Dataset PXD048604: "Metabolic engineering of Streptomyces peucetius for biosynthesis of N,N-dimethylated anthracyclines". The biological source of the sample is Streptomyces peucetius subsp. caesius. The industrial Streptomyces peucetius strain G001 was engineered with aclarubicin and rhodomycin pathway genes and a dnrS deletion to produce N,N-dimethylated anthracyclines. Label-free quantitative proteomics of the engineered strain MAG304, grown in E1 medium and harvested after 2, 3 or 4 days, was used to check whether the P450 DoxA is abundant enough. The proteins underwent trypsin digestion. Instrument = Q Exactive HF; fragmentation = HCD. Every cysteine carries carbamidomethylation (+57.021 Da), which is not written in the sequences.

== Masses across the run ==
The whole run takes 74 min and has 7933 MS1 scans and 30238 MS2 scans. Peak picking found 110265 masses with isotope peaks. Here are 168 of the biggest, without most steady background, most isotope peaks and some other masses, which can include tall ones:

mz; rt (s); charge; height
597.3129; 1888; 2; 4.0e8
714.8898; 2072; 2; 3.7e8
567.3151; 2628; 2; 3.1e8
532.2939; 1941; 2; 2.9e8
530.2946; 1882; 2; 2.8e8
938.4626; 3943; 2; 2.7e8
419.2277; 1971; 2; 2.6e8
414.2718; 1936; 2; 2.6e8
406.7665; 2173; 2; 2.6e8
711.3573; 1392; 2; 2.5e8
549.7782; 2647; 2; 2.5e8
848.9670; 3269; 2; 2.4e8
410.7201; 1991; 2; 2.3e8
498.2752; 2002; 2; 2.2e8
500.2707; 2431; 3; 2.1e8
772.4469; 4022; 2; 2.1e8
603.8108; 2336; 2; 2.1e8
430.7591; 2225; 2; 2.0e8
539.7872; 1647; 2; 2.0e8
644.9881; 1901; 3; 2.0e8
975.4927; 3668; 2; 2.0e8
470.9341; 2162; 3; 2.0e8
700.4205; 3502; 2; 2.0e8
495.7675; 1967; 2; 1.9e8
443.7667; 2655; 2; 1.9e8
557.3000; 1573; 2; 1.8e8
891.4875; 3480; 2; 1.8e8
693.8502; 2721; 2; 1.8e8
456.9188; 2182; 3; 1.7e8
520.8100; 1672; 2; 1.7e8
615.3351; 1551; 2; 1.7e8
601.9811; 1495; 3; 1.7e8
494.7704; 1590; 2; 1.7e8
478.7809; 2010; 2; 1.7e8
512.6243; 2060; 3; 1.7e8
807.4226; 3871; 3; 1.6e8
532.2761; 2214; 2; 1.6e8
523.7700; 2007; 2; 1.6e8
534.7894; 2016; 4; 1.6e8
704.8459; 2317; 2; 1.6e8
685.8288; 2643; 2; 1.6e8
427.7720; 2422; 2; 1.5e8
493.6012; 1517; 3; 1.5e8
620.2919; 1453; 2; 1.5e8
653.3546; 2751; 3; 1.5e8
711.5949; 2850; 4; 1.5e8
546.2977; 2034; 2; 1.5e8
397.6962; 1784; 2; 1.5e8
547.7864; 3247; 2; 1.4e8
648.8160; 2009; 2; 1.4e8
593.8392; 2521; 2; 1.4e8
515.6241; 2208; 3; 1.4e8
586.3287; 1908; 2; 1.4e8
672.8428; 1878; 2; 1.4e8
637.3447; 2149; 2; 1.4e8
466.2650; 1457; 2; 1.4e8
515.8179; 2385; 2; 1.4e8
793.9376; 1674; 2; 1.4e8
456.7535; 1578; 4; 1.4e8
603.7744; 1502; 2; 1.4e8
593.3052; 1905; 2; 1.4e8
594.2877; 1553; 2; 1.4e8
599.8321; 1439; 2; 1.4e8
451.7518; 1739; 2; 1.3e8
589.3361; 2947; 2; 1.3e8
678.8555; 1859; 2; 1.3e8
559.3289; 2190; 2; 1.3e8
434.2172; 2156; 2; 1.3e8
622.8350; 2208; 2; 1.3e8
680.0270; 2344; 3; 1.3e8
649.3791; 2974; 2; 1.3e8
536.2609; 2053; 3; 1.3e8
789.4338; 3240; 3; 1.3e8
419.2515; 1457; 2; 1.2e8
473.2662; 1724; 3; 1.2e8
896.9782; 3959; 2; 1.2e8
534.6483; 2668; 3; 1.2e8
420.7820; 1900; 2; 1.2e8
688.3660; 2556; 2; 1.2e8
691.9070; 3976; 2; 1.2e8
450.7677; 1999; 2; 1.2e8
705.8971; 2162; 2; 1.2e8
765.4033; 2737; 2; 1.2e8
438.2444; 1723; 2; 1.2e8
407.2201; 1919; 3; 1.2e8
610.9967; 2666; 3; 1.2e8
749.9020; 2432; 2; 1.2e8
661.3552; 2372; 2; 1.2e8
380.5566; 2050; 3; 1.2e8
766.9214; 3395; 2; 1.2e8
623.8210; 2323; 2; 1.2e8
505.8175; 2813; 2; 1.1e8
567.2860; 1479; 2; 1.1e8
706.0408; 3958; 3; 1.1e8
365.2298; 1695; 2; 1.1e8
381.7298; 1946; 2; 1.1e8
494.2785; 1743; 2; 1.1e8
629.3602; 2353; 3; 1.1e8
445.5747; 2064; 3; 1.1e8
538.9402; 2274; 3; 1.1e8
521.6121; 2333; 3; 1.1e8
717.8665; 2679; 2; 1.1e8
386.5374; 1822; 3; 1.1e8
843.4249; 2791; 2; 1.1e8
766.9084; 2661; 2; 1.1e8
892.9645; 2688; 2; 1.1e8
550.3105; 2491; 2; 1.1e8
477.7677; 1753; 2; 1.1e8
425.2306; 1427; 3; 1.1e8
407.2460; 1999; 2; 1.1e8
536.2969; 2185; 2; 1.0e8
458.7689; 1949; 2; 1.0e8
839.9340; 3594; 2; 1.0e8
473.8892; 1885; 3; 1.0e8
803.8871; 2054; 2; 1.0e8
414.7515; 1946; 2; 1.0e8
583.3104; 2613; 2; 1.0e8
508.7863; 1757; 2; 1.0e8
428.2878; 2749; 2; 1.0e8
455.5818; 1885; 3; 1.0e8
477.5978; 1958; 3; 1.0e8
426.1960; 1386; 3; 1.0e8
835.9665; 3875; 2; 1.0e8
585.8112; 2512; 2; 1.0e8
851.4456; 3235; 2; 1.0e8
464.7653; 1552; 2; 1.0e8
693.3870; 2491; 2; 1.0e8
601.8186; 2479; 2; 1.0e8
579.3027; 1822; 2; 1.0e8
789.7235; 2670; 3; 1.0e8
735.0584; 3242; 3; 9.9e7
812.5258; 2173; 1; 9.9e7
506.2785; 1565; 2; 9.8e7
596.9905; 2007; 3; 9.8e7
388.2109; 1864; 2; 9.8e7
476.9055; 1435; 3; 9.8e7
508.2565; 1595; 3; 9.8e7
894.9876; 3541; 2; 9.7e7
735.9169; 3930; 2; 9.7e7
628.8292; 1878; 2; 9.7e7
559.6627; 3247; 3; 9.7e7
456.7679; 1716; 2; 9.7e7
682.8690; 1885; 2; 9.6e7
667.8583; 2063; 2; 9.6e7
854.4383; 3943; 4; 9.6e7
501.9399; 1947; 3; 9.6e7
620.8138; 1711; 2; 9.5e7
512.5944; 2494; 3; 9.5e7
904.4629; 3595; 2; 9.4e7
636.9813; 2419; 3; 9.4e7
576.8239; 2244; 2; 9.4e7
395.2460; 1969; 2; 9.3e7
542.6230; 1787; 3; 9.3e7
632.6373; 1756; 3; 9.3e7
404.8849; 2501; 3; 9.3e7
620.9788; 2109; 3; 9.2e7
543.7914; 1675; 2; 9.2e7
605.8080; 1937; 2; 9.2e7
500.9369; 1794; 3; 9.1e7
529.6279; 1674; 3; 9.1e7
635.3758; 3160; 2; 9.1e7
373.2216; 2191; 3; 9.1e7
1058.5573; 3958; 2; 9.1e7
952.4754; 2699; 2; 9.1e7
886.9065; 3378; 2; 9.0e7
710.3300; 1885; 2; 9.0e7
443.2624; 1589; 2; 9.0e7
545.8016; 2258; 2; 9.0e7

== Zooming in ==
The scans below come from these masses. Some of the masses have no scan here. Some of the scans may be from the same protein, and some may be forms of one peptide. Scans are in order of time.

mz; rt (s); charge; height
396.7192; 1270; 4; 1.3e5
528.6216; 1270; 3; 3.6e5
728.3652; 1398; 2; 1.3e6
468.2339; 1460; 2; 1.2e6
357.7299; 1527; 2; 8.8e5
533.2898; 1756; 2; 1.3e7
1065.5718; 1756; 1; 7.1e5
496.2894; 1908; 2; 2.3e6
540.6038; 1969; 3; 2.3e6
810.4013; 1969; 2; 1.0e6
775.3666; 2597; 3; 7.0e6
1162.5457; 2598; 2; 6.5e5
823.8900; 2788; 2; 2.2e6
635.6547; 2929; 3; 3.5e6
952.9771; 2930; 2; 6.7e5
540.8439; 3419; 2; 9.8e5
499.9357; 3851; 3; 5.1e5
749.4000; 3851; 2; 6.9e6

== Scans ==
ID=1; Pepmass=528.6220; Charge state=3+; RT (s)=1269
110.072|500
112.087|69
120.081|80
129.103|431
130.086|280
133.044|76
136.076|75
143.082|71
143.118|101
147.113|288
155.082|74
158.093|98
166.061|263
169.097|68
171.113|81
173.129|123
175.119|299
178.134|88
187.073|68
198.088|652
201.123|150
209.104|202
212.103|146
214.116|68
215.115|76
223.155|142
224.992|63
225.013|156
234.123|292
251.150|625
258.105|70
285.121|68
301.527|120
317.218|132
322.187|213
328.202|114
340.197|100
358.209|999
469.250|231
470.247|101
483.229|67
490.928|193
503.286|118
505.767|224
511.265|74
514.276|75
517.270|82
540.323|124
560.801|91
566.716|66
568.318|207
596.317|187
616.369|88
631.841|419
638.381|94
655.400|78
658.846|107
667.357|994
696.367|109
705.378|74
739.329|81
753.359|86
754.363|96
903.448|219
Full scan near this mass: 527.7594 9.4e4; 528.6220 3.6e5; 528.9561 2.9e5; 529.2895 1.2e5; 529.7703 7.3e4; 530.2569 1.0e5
First choice: LHAAAAAAHDRLPGGR (prob. 0.90)
Assigned peaks: y1 = 175.12; y6 = 655.40; y6++ = 328.20; y11++ = 560.80; y12++ = 596.32; y13++ = 631.84; y14++ = 667.36; y15+++ = 490.93; b2 = 251.15; b3 = 322.19; b15++ = 705.38; y1-NH3 = 158.09; y2-NH3 = 215.12; y6-NH3 = 638.38; y14-NH3++ = 658.85; b15-H2O++ = 696.37; a2 = 223.16; internal PGG = 212.10; H immonium = 110.07; R-NH3 immonium = 112.09

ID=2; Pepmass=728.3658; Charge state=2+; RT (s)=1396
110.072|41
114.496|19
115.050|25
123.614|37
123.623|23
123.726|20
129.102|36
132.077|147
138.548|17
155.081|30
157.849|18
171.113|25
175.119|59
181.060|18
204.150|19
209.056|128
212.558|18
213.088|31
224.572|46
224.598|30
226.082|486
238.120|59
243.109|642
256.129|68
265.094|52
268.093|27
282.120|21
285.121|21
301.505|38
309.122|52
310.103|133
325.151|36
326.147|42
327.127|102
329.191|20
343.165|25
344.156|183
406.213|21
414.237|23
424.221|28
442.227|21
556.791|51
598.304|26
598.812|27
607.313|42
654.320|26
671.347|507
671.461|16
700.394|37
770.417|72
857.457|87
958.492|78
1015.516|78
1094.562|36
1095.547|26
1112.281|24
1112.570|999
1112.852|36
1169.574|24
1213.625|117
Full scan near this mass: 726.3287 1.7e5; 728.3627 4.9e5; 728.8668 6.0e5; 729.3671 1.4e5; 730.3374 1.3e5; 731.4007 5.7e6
First choice: NQTPGTSVPSASGPR (prob. 0.99)
Assigned peaks: y1 = 175.12; y3 = 329.19; y7 = 671.35; y8 = 770.42; y9 = 857.46; y10 = 958.49; y11 = 1015.52; y12 = 1112.57; y12++ = 556.79; y13 = 1213.63; y13++ = 607.31; b2 = 243.11; b3 = 344.16; y7-NH3 = 654.32; y12-H2O = 1094.56; y12-NH3 = 1095.55; y13-H2O++ = 598.30; b2-NH3 = 226.08; b3-H2O = 326.15; b3-NH3 = 327.13; internal PG = 155.08; internal TPG-H2O = 238.12; internal TPG = 256.13; internal PGTSV = 442.23

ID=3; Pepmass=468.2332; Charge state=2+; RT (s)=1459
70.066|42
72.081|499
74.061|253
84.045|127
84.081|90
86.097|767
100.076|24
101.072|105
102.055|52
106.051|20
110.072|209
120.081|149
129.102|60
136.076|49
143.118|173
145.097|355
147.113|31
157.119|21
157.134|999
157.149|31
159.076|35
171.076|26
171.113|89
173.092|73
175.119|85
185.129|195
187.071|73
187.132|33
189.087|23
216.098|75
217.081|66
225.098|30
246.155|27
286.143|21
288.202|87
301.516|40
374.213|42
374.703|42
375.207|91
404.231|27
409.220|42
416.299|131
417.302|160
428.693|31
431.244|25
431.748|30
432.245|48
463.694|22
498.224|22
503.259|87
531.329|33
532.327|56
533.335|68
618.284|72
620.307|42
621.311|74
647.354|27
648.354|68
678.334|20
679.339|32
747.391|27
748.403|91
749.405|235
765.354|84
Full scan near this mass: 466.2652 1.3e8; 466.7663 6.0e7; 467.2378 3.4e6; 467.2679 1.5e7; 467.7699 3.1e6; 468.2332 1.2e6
First choice: VAFDEQAR (prob. 0.99)
Assigned peaks: y1 = 175.12; y2 = 246.16; y3 = 374.21; y4 = 503.26; y5 = 618.28; y6 = 765.35; b2 = 171.11; a2 = 143.12; V immonium = 72.08; E-H2O immonium = 84.05; Q immonium = 101.07; E immonium = 102.06; F immonium = 120.08

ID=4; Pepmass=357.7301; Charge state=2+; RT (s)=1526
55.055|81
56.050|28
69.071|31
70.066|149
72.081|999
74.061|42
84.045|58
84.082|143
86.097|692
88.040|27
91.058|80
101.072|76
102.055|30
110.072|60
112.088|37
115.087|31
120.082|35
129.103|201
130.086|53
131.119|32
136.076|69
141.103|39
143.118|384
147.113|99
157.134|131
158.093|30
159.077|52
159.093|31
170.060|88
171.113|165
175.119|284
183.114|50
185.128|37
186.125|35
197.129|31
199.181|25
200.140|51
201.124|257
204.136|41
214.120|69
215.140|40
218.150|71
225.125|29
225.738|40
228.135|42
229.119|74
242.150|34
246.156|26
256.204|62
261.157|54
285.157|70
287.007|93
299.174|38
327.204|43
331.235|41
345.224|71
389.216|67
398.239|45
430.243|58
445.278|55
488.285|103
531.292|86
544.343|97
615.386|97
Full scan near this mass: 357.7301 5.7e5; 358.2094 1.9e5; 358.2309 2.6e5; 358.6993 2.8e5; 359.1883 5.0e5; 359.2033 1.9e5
First choice: VAVNLAK (prob. 0.99)
Assigned peaks: y1 = 147.11; y2 = 218.15; y3 = 331.24; y4 = 445.28; y5 = 544.34; y6 = 615.39; b2 = 171.11; y1-H2O = 129.10; y1-NH3 = 130.09; y2-H2O = 200.14; y2-NH3 = 201.12; a2 = 143.12; internal LA-CO = 157.13; internal LA = 185.13; internal VN-CO = 186.13; internal VN = 214.12; internal NL = 228.14; internal AVN = 285.16; internal NLA = 299.17; internal VNL = 327.20; internal AVNL = 398.24; V immonium = 72.08; K-NH3 immonium = 84.08; L/I immonium = 86.10

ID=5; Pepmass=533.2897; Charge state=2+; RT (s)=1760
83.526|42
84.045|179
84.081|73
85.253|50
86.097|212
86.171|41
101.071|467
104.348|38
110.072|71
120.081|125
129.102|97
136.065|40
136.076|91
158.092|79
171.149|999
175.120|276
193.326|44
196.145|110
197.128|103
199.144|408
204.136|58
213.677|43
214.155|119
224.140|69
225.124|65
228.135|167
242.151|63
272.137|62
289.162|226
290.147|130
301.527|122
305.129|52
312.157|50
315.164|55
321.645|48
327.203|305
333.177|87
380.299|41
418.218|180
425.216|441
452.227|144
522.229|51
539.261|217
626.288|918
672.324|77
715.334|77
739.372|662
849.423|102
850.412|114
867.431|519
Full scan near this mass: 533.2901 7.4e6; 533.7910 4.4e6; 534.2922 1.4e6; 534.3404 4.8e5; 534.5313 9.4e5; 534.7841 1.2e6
First choice: VVQLSSYGGR (prob. 0.99)
Assigned peaks: y1 = 175.12; y3 = 289.16; y4 = 452.23; y5 = 539.26; y6 = 626.29; y7 = 739.37; y8 = 867.43; b2 = 199.14; b3 = 327.20; y1-NH3 = 158.09; y3-NH3 = 272.14; y5-NH3 = 522.23; y8-H2O = 849.42; y8-NH3 = 850.41; y8-H2O++ = 425.22; a2 = 171.15; internal QL-CO = 214.16; internal VQ = 228.14; internal QL = 242.15; Q-NH3 immonium = 84.05; L/I immonium = 86.10; Q immonium = 101.07; Y immonium = 136.08

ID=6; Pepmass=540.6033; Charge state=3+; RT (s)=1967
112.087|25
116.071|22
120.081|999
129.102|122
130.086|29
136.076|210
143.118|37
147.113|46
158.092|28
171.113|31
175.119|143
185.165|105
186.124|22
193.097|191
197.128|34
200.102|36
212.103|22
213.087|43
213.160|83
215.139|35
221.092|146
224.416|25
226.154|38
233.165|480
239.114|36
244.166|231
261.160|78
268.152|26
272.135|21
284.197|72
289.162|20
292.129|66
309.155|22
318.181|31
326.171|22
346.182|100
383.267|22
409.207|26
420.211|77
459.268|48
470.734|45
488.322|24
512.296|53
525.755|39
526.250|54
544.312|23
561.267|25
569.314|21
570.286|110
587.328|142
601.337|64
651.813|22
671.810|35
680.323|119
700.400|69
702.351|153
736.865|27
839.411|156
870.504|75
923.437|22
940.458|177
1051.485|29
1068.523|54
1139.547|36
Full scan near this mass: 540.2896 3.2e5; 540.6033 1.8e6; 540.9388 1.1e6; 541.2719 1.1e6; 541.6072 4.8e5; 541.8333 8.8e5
First choice: FLGYAQTHDQIGNR (prob. 0.99)
Assigned peaks: y1 = 175.12; y2 = 289.16; y3 = 346.18; y4 = 459.27; y5 = 587.33; y6 = 702.35; y7 = 839.41; y7++ = 420.21; y8 = 940.46; y8++ = 470.73; y9 = 1068.52; y10 = 1139.55; y10++ = 570.29; y11++ = 651.81; y12++ = 680.32; y13++ = 736.87; b2 = 261.16; b3 = 318.18; y1-NH3 = 158.09; y2-NH3 = 272.14; y8-NH3 = 923.44; y9-NH3 = 1051.49; y9-H2O++ = 525.76; y9-NH3++ = 526.25; y12-NH3++ = 671.81; a2 = 233.17; internal LG-CO = 143.12; internal LG = 171.11; internal GY-CO = 193.10; internal AQ = 200.10; internal GY = 221.09; internal TH = 239.11; internal GYA = 292.13; R-NH3 immonium = 112.09; F immonium = 120.08; Y immonium = 136.08

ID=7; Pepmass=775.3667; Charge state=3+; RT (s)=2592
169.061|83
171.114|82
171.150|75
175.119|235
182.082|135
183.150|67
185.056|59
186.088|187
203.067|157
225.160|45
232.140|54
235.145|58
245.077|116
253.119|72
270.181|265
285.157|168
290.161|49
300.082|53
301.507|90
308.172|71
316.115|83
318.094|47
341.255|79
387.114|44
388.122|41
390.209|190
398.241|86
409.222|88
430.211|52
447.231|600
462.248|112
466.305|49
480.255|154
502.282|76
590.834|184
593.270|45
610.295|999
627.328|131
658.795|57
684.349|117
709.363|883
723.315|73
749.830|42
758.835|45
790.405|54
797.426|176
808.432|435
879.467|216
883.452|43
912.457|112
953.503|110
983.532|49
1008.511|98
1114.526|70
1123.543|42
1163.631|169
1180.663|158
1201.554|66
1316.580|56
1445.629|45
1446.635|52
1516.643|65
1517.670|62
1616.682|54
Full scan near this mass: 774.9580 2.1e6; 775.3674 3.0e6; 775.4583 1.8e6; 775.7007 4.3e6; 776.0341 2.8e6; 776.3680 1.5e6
First choice: AVHTAFGLDSDSDEAVVYGGTGR (prob. 0.99)
Assigned peaks: y1 = 175.12; y2 = 232.14; y4 = 390.21; y5 = 447.23; y6 = 610.30; y7 = 709.36; y8 = 808.43; y9 = 879.47; y10 = 1008.51; y11 = 1123.54; b2 = 171.11; b3 = 308.17; b4 = 409.22; b5 = 480.26; b6 = 627.33; b7 = 684.35; b8 = 797.43; b9 = 912.46; b11 = 1114.53; b12 = 1201.55; b13 = 1316.58; b13++ = 658.80; b14 = 1445.63; b14++ = 723.32; b15 = 1516.64; b15++ = 758.84; y5-NH3 = 430.21; y6-NH3 = 593.27; b3-H2O = 290.16; b5-H2O = 462.25; b15-H2O++ = 749.83; internal DS-H2O = 185.06; internal DS = 203.07; internal DE = 245.08; internal AVV = 270.18; internal DSD-H2O = 300.08; internal DEA = 316.12; internal DSD = 318.09; b14 13C = 1446.64

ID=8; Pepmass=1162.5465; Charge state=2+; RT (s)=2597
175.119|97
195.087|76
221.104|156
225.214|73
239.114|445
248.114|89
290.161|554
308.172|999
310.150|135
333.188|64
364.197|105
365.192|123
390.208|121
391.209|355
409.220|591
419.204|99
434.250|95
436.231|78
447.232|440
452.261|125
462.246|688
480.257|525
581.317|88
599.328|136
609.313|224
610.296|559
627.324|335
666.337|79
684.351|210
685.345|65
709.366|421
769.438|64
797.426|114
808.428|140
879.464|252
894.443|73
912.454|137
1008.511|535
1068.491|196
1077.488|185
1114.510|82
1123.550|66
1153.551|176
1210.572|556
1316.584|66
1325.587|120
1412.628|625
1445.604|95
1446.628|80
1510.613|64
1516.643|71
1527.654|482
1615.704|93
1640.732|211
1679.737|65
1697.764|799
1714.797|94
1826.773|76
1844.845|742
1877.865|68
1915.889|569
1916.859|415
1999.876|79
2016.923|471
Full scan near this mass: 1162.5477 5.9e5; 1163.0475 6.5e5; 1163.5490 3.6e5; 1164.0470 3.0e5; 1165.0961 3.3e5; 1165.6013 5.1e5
Same neutral mass as scan 7, at another charge and at about the same time. Shared peaks include that scan's y4, y5, y6, y7, y8, y9, y10 and y11.
First choice: AVHTAFGLDSDSDEAVVYGGTGR (prob. 0.99)
Assigned peaks: y1 = 175.12; y3 = 333.19; y4 = 390.21; y5 = 447.23; y6 = 610.30; y7 = 709.37; y8 = 808.43; y9 = 879.46; y10 = 1008.51; y11 = 1123.55; y12 = 1210.57; y13 = 1325.59; y14 = 1412.63; y15 = 1527.65; y16 = 1640.73; y17 = 1697.76; y18 = 1844.85; y19 = 1915.89; y20 = 2016.92; y21++ = 1077.49; b3 = 308.17; b4 = 409.22; b5 = 480.26; b6 = 627.32; b7 = 684.35; b8 = 797.43; b9 = 912.45; b11 = 1114.51; b13 = 1316.58; b14 = 1445.60; b15 = 1516.64; b16 = 1615.70; b17 = 1714.80; b18 = 1877.87; y15-NH3 = 1510.61; y17-H2O = 1679.74; y20-NH3 = 1999.88; y21-H2O++ = 1068.49; b3-H2O = 290.16; b4-H2O = 391.21; b5-H2O = 462.25; b6-H2O = 609.31; b7-H2O = 666.34; b9-H2O = 894.44; b19-H2O = 1916.86; a5 = 452.26; a6 = 599.33; a8 = 769.44; p-H2O++ = 1153.55; internal HT-H2O = 221.10; internal HT = 239.11; internal HTA = 310.15

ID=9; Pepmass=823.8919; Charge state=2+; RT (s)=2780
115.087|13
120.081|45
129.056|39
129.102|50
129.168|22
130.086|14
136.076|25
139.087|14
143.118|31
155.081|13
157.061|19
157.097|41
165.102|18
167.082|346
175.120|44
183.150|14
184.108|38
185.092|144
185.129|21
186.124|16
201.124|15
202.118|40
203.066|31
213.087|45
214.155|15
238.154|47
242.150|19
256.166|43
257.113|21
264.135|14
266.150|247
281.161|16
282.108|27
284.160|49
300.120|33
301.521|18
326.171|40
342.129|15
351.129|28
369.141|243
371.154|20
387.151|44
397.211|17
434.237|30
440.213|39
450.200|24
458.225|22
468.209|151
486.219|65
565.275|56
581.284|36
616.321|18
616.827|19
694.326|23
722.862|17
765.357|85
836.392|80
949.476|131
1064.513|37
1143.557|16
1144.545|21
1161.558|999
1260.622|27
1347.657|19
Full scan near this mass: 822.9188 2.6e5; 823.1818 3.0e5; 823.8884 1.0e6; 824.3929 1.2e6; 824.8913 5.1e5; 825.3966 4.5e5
First choice: SDPSVPDLAAEMGTTR (prob. 0.99)
Assigned peaks: y1 = 175.12; y4 = 434.24; y5 = 565.28; y6 = 694.33; y7 = 765.36; y8 = 836.39; y9 = 949.48; y10 = 1064.51; y11 = 1161.56; y11++ = 581.28; y12 = 1260.62; y13 = 1347.66; y14++ = 722.86; b2 = 203.07; b3 = 300.12; b4 = 387.15; b5 = 486.22; y11-H2O = 1143.56; y11-NH3 = 1144.55; b3-H2O = 282.11; b4-H2O = 369.14; b5-H2O = 468.21; a5 = 458.23; internal PS-CO = 157.10; internal PS-H2O = 167.08; internal PS = 185.09; internal LA = 185.13; internal DP = 213.09; internal LAA = 256.17; internal PSV-H2O = 266.15; internal PSV = 284.16; internal PDL = 326.17; internal PDLA = 397.21

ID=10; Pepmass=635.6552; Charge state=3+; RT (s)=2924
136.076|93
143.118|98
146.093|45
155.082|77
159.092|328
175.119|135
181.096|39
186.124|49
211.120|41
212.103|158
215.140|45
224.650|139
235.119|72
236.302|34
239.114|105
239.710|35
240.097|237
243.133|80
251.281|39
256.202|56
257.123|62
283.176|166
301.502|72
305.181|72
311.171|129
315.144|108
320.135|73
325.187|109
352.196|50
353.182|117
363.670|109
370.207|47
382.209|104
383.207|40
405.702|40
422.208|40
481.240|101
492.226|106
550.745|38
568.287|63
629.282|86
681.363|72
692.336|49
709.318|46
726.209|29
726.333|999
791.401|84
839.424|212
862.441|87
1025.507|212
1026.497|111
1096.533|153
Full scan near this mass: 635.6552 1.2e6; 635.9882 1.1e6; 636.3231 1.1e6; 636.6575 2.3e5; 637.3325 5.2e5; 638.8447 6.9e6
First choice: QQLEPGGVAWLPHGMER (prob. 0.99)
Assigned peaks: y1 = 175.12; y4 = 492.23; y5 = 629.28; y5++ = 315.14; y6 = 726.33; y6++ = 363.67; y7 = 839.42; y8 = 1025.51; y9 = 1096.53; b2 = 257.12; b3 = 370.21; b2-H2O = 239.11; b2-NH3 = 240.10; b3-H2O = 352.20; b3-NH3 = 353.18; b4-H2O = 481.24; b7-H2O = 692.34; b8-H2O = 791.40; b9-H2O = 862.44; internal PG = 155.08; internal PGG = 212.10; internal LE-CO = 215.14; internal PH = 235.12; internal LE = 243.13; internal PGGV = 311.17; internal PGGVA = 382.21; internal PGGVAW = 568.29; W immonium = 159.09

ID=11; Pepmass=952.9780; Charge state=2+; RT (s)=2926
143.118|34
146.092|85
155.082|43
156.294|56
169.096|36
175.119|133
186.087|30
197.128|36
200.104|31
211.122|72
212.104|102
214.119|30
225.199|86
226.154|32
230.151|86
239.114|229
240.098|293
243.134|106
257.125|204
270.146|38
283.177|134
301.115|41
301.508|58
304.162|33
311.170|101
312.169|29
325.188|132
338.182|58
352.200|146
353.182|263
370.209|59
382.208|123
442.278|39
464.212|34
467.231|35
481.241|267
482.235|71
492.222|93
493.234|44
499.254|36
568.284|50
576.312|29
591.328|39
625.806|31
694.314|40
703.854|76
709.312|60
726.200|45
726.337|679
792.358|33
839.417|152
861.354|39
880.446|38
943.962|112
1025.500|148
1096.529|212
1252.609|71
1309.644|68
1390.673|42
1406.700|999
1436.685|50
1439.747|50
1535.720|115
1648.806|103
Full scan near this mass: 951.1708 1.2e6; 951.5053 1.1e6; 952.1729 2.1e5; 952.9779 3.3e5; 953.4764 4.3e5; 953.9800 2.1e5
Same neutral mass as scan 10, at another charge and at about the same time. Recurring here: that scan's b2, b3, y1, y4, y6, y7, y8 and y9.
First choice: QQLEPGGVAWLPHGMER (prob. 0.99)
Assigned peaks: y1 = 175.12; y2 = 304.16; y4 = 492.22; y6 = 726.34; y7 = 839.42; y8 = 1025.50; y9 = 1096.53; y11 = 1252.61; y12 = 1309.64; y13 = 1406.70; y13++ = 703.85; y14 = 1535.72; y15 = 1648.81; b2 = 257.13; b3 = 370.21; b4 = 499.25; b9 = 880.45; y6-NH3 = 709.31; b2-H2O = 239.11; b2-NH3 = 240.10; b3-H2O = 352.20; b3-NH3 = 353.18; b4-H2O = 481.24; p-H2O++ = 943.96; internal PG = 155.08; internal PGG = 212.10; internal GGV = 214.12; internal LE = 243.13; internal PGGV = 311.17; internal PGGVA = 382.21; internal PGGVAW = 568.28

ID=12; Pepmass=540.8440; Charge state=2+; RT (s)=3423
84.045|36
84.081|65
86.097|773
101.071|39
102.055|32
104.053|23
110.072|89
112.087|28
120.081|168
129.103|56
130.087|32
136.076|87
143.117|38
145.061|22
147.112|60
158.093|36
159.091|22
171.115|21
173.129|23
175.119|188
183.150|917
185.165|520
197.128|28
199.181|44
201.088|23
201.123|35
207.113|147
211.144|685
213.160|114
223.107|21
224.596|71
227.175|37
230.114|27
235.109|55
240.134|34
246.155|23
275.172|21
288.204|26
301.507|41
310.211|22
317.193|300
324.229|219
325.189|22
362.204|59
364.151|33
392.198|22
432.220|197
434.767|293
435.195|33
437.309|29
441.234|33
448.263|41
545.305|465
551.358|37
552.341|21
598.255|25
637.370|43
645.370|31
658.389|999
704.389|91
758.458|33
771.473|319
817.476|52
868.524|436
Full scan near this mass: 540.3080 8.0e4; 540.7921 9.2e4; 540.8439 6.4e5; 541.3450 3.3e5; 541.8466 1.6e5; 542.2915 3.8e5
First choice: LVPLLLDAAR (prob. 0.99)
Assigned peaks: y1 = 175.12; y2 = 246.16; y3 = 317.19; y4 = 432.22; y5 = 545.31; y6 = 658.39; y7 = 771.47; y8 = 868.52; y8++ = 434.77; b2 = 213.16; b3 = 310.21; y1-NH3 = 158.09; a2 = 185.17; internal PL-CO = 183.15; internal VP = 197.13; internal LL-CO = 199.18; internal PL = 211.14; internal LL = 227.18; internal PLL = 324.23; internal PLLL = 437.31; internal PLLLD = 552.34; L/I immonium = 86.10; R-NH3 immonium = 112.09

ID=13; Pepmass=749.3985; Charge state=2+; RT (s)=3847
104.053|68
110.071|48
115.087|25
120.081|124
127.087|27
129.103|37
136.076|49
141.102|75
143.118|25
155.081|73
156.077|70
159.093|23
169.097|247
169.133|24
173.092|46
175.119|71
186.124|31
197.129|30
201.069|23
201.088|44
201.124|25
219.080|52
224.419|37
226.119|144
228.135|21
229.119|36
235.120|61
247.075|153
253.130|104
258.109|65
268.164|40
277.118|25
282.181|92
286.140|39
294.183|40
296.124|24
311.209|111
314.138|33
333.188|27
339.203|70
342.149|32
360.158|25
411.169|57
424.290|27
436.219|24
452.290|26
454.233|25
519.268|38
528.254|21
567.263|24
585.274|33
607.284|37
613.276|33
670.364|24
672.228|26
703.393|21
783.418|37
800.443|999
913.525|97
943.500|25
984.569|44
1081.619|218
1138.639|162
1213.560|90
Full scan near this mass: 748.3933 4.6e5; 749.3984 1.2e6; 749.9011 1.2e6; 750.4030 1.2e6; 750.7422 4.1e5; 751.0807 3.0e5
First choice: MDLGPAIPALWSAR (prob. 0.99)
Assigned peaks: y1 = 175.12; y3 = 333.19; y4 = 519.27; y6 = 703.39; y7 = 800.44; y8 = 913.53; y9 = 984.57; y10 = 1081.62; y11 = 1138.64; b2 = 247.08; b3 = 360.16; b6 = 585.27; y7-NH3 = 783.42; b3-H2O = 342.15; b6-H2O = 567.26; a2 = 219.08; internal GP-CO = 127.09; internal PA-CO = 141.10; internal GP = 155.08; internal PA = 169.10; internal DL-CO = 201.12; internal GPA = 226.12; internal DL = 229.12; internal LGP = 268.16; internal PAI = 282.18; internal DLG = 286.14; internal LGPA = 339.20; M immonium = 104.05; W immonium = 159.09

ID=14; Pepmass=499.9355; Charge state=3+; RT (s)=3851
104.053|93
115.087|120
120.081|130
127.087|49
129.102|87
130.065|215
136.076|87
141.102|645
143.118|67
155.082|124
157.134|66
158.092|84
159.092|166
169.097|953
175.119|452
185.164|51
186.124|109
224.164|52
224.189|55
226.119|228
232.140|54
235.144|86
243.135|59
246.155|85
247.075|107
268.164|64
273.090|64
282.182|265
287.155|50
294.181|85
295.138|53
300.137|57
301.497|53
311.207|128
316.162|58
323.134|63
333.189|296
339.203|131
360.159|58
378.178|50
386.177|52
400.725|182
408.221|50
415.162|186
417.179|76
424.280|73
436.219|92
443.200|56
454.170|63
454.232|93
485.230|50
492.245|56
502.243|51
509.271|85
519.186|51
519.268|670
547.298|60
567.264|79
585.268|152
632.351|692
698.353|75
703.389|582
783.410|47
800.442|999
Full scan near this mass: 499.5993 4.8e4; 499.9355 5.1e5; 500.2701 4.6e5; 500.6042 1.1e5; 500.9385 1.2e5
Same neutral mass as scan 13, at another charge and at about the same time. Recurring here: that scan's b2, b3, b6, y1, y3, y4, y6 and y7.
First choice: MDLGPAIPALWSAR (prob. 0.99)
Assigned peaks: y1 = 175.12; y2 = 246.16; y3 = 333.19; y4 = 519.27; y5 = 632.35; y6 = 703.39; y7 = 800.44; y7++ = 400.73; b2 = 247.08; b3 = 360.16; b4 = 417.18; b6 = 585.27; b7 = 698.35; y1-NH3 = 158.09; y3-NH3 = 316.16; y4-NH3 = 502.24; y7-NH3 = 783.41; b6-H2O = 567.26; internal GP-CO = 127.09; internal PA-CO = 141.10; internal GP = 155.08; internal PA = 169.10; internal GPA = 226.12; internal LGP = 268.16; internal PAI = 282.18; internal LGPA = 339.20; M immonium = 104.05; W immonium = 159.09

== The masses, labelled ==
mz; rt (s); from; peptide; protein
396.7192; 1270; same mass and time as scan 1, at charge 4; LHAAAAAAHDRLPGGR; UL36 very large tegument protein (A0ABY6IGW0)
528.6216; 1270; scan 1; LHAAAAAAHDRLPGGR; UL36 very large tegument protein (A0ABY6IGW0)
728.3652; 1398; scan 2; NQTPGTSVPSASGPR; -
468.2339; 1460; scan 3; VAFDEQAR; treZ
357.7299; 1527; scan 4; VAVNLAK; treZ
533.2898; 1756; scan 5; VVQLSSYGGR; -
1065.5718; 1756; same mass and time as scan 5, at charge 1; VVQLSSYGGR; -
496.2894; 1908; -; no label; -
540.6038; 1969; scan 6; FLGYAQTHDQIGNR; treZ
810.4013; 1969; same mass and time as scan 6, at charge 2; FLGYAQTHDQIGNR; treZ
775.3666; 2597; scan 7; AVHTAFGLDSDSDEAVVYGGTGR; -
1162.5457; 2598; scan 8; AVHTAFGLDSDSDEAVVYGGTGR; -
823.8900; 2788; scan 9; SDPSVPDLAAEMGTTR; -
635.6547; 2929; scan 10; QQLEPGGVAWLPHGMER; -
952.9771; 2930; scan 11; QQLEPGGVAWLPHGMER; -
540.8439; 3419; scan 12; LVPLLLDAAR; UL36 very large tegument protein (A0ABY6IGW0)
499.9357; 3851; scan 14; MDLGPAIPALWSAR; -
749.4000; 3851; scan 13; MDLGPAIPALWSAR; -

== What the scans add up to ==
- Scans 1 and 12: 2 peptides of UL36 very large tegument protein (OGH68_30770, A0ABY6IGW0). These scans cover residues 78-93 and 467-476 of its 498 residues.
- Scans 3, 4 and 6: 3 peptides of Malto-oligosyltrehalose trehalohydrolase (treZ, A0ABY6ILD1). These scans cover residues 372-385, 515-522 and 533-539 of its 581 residues.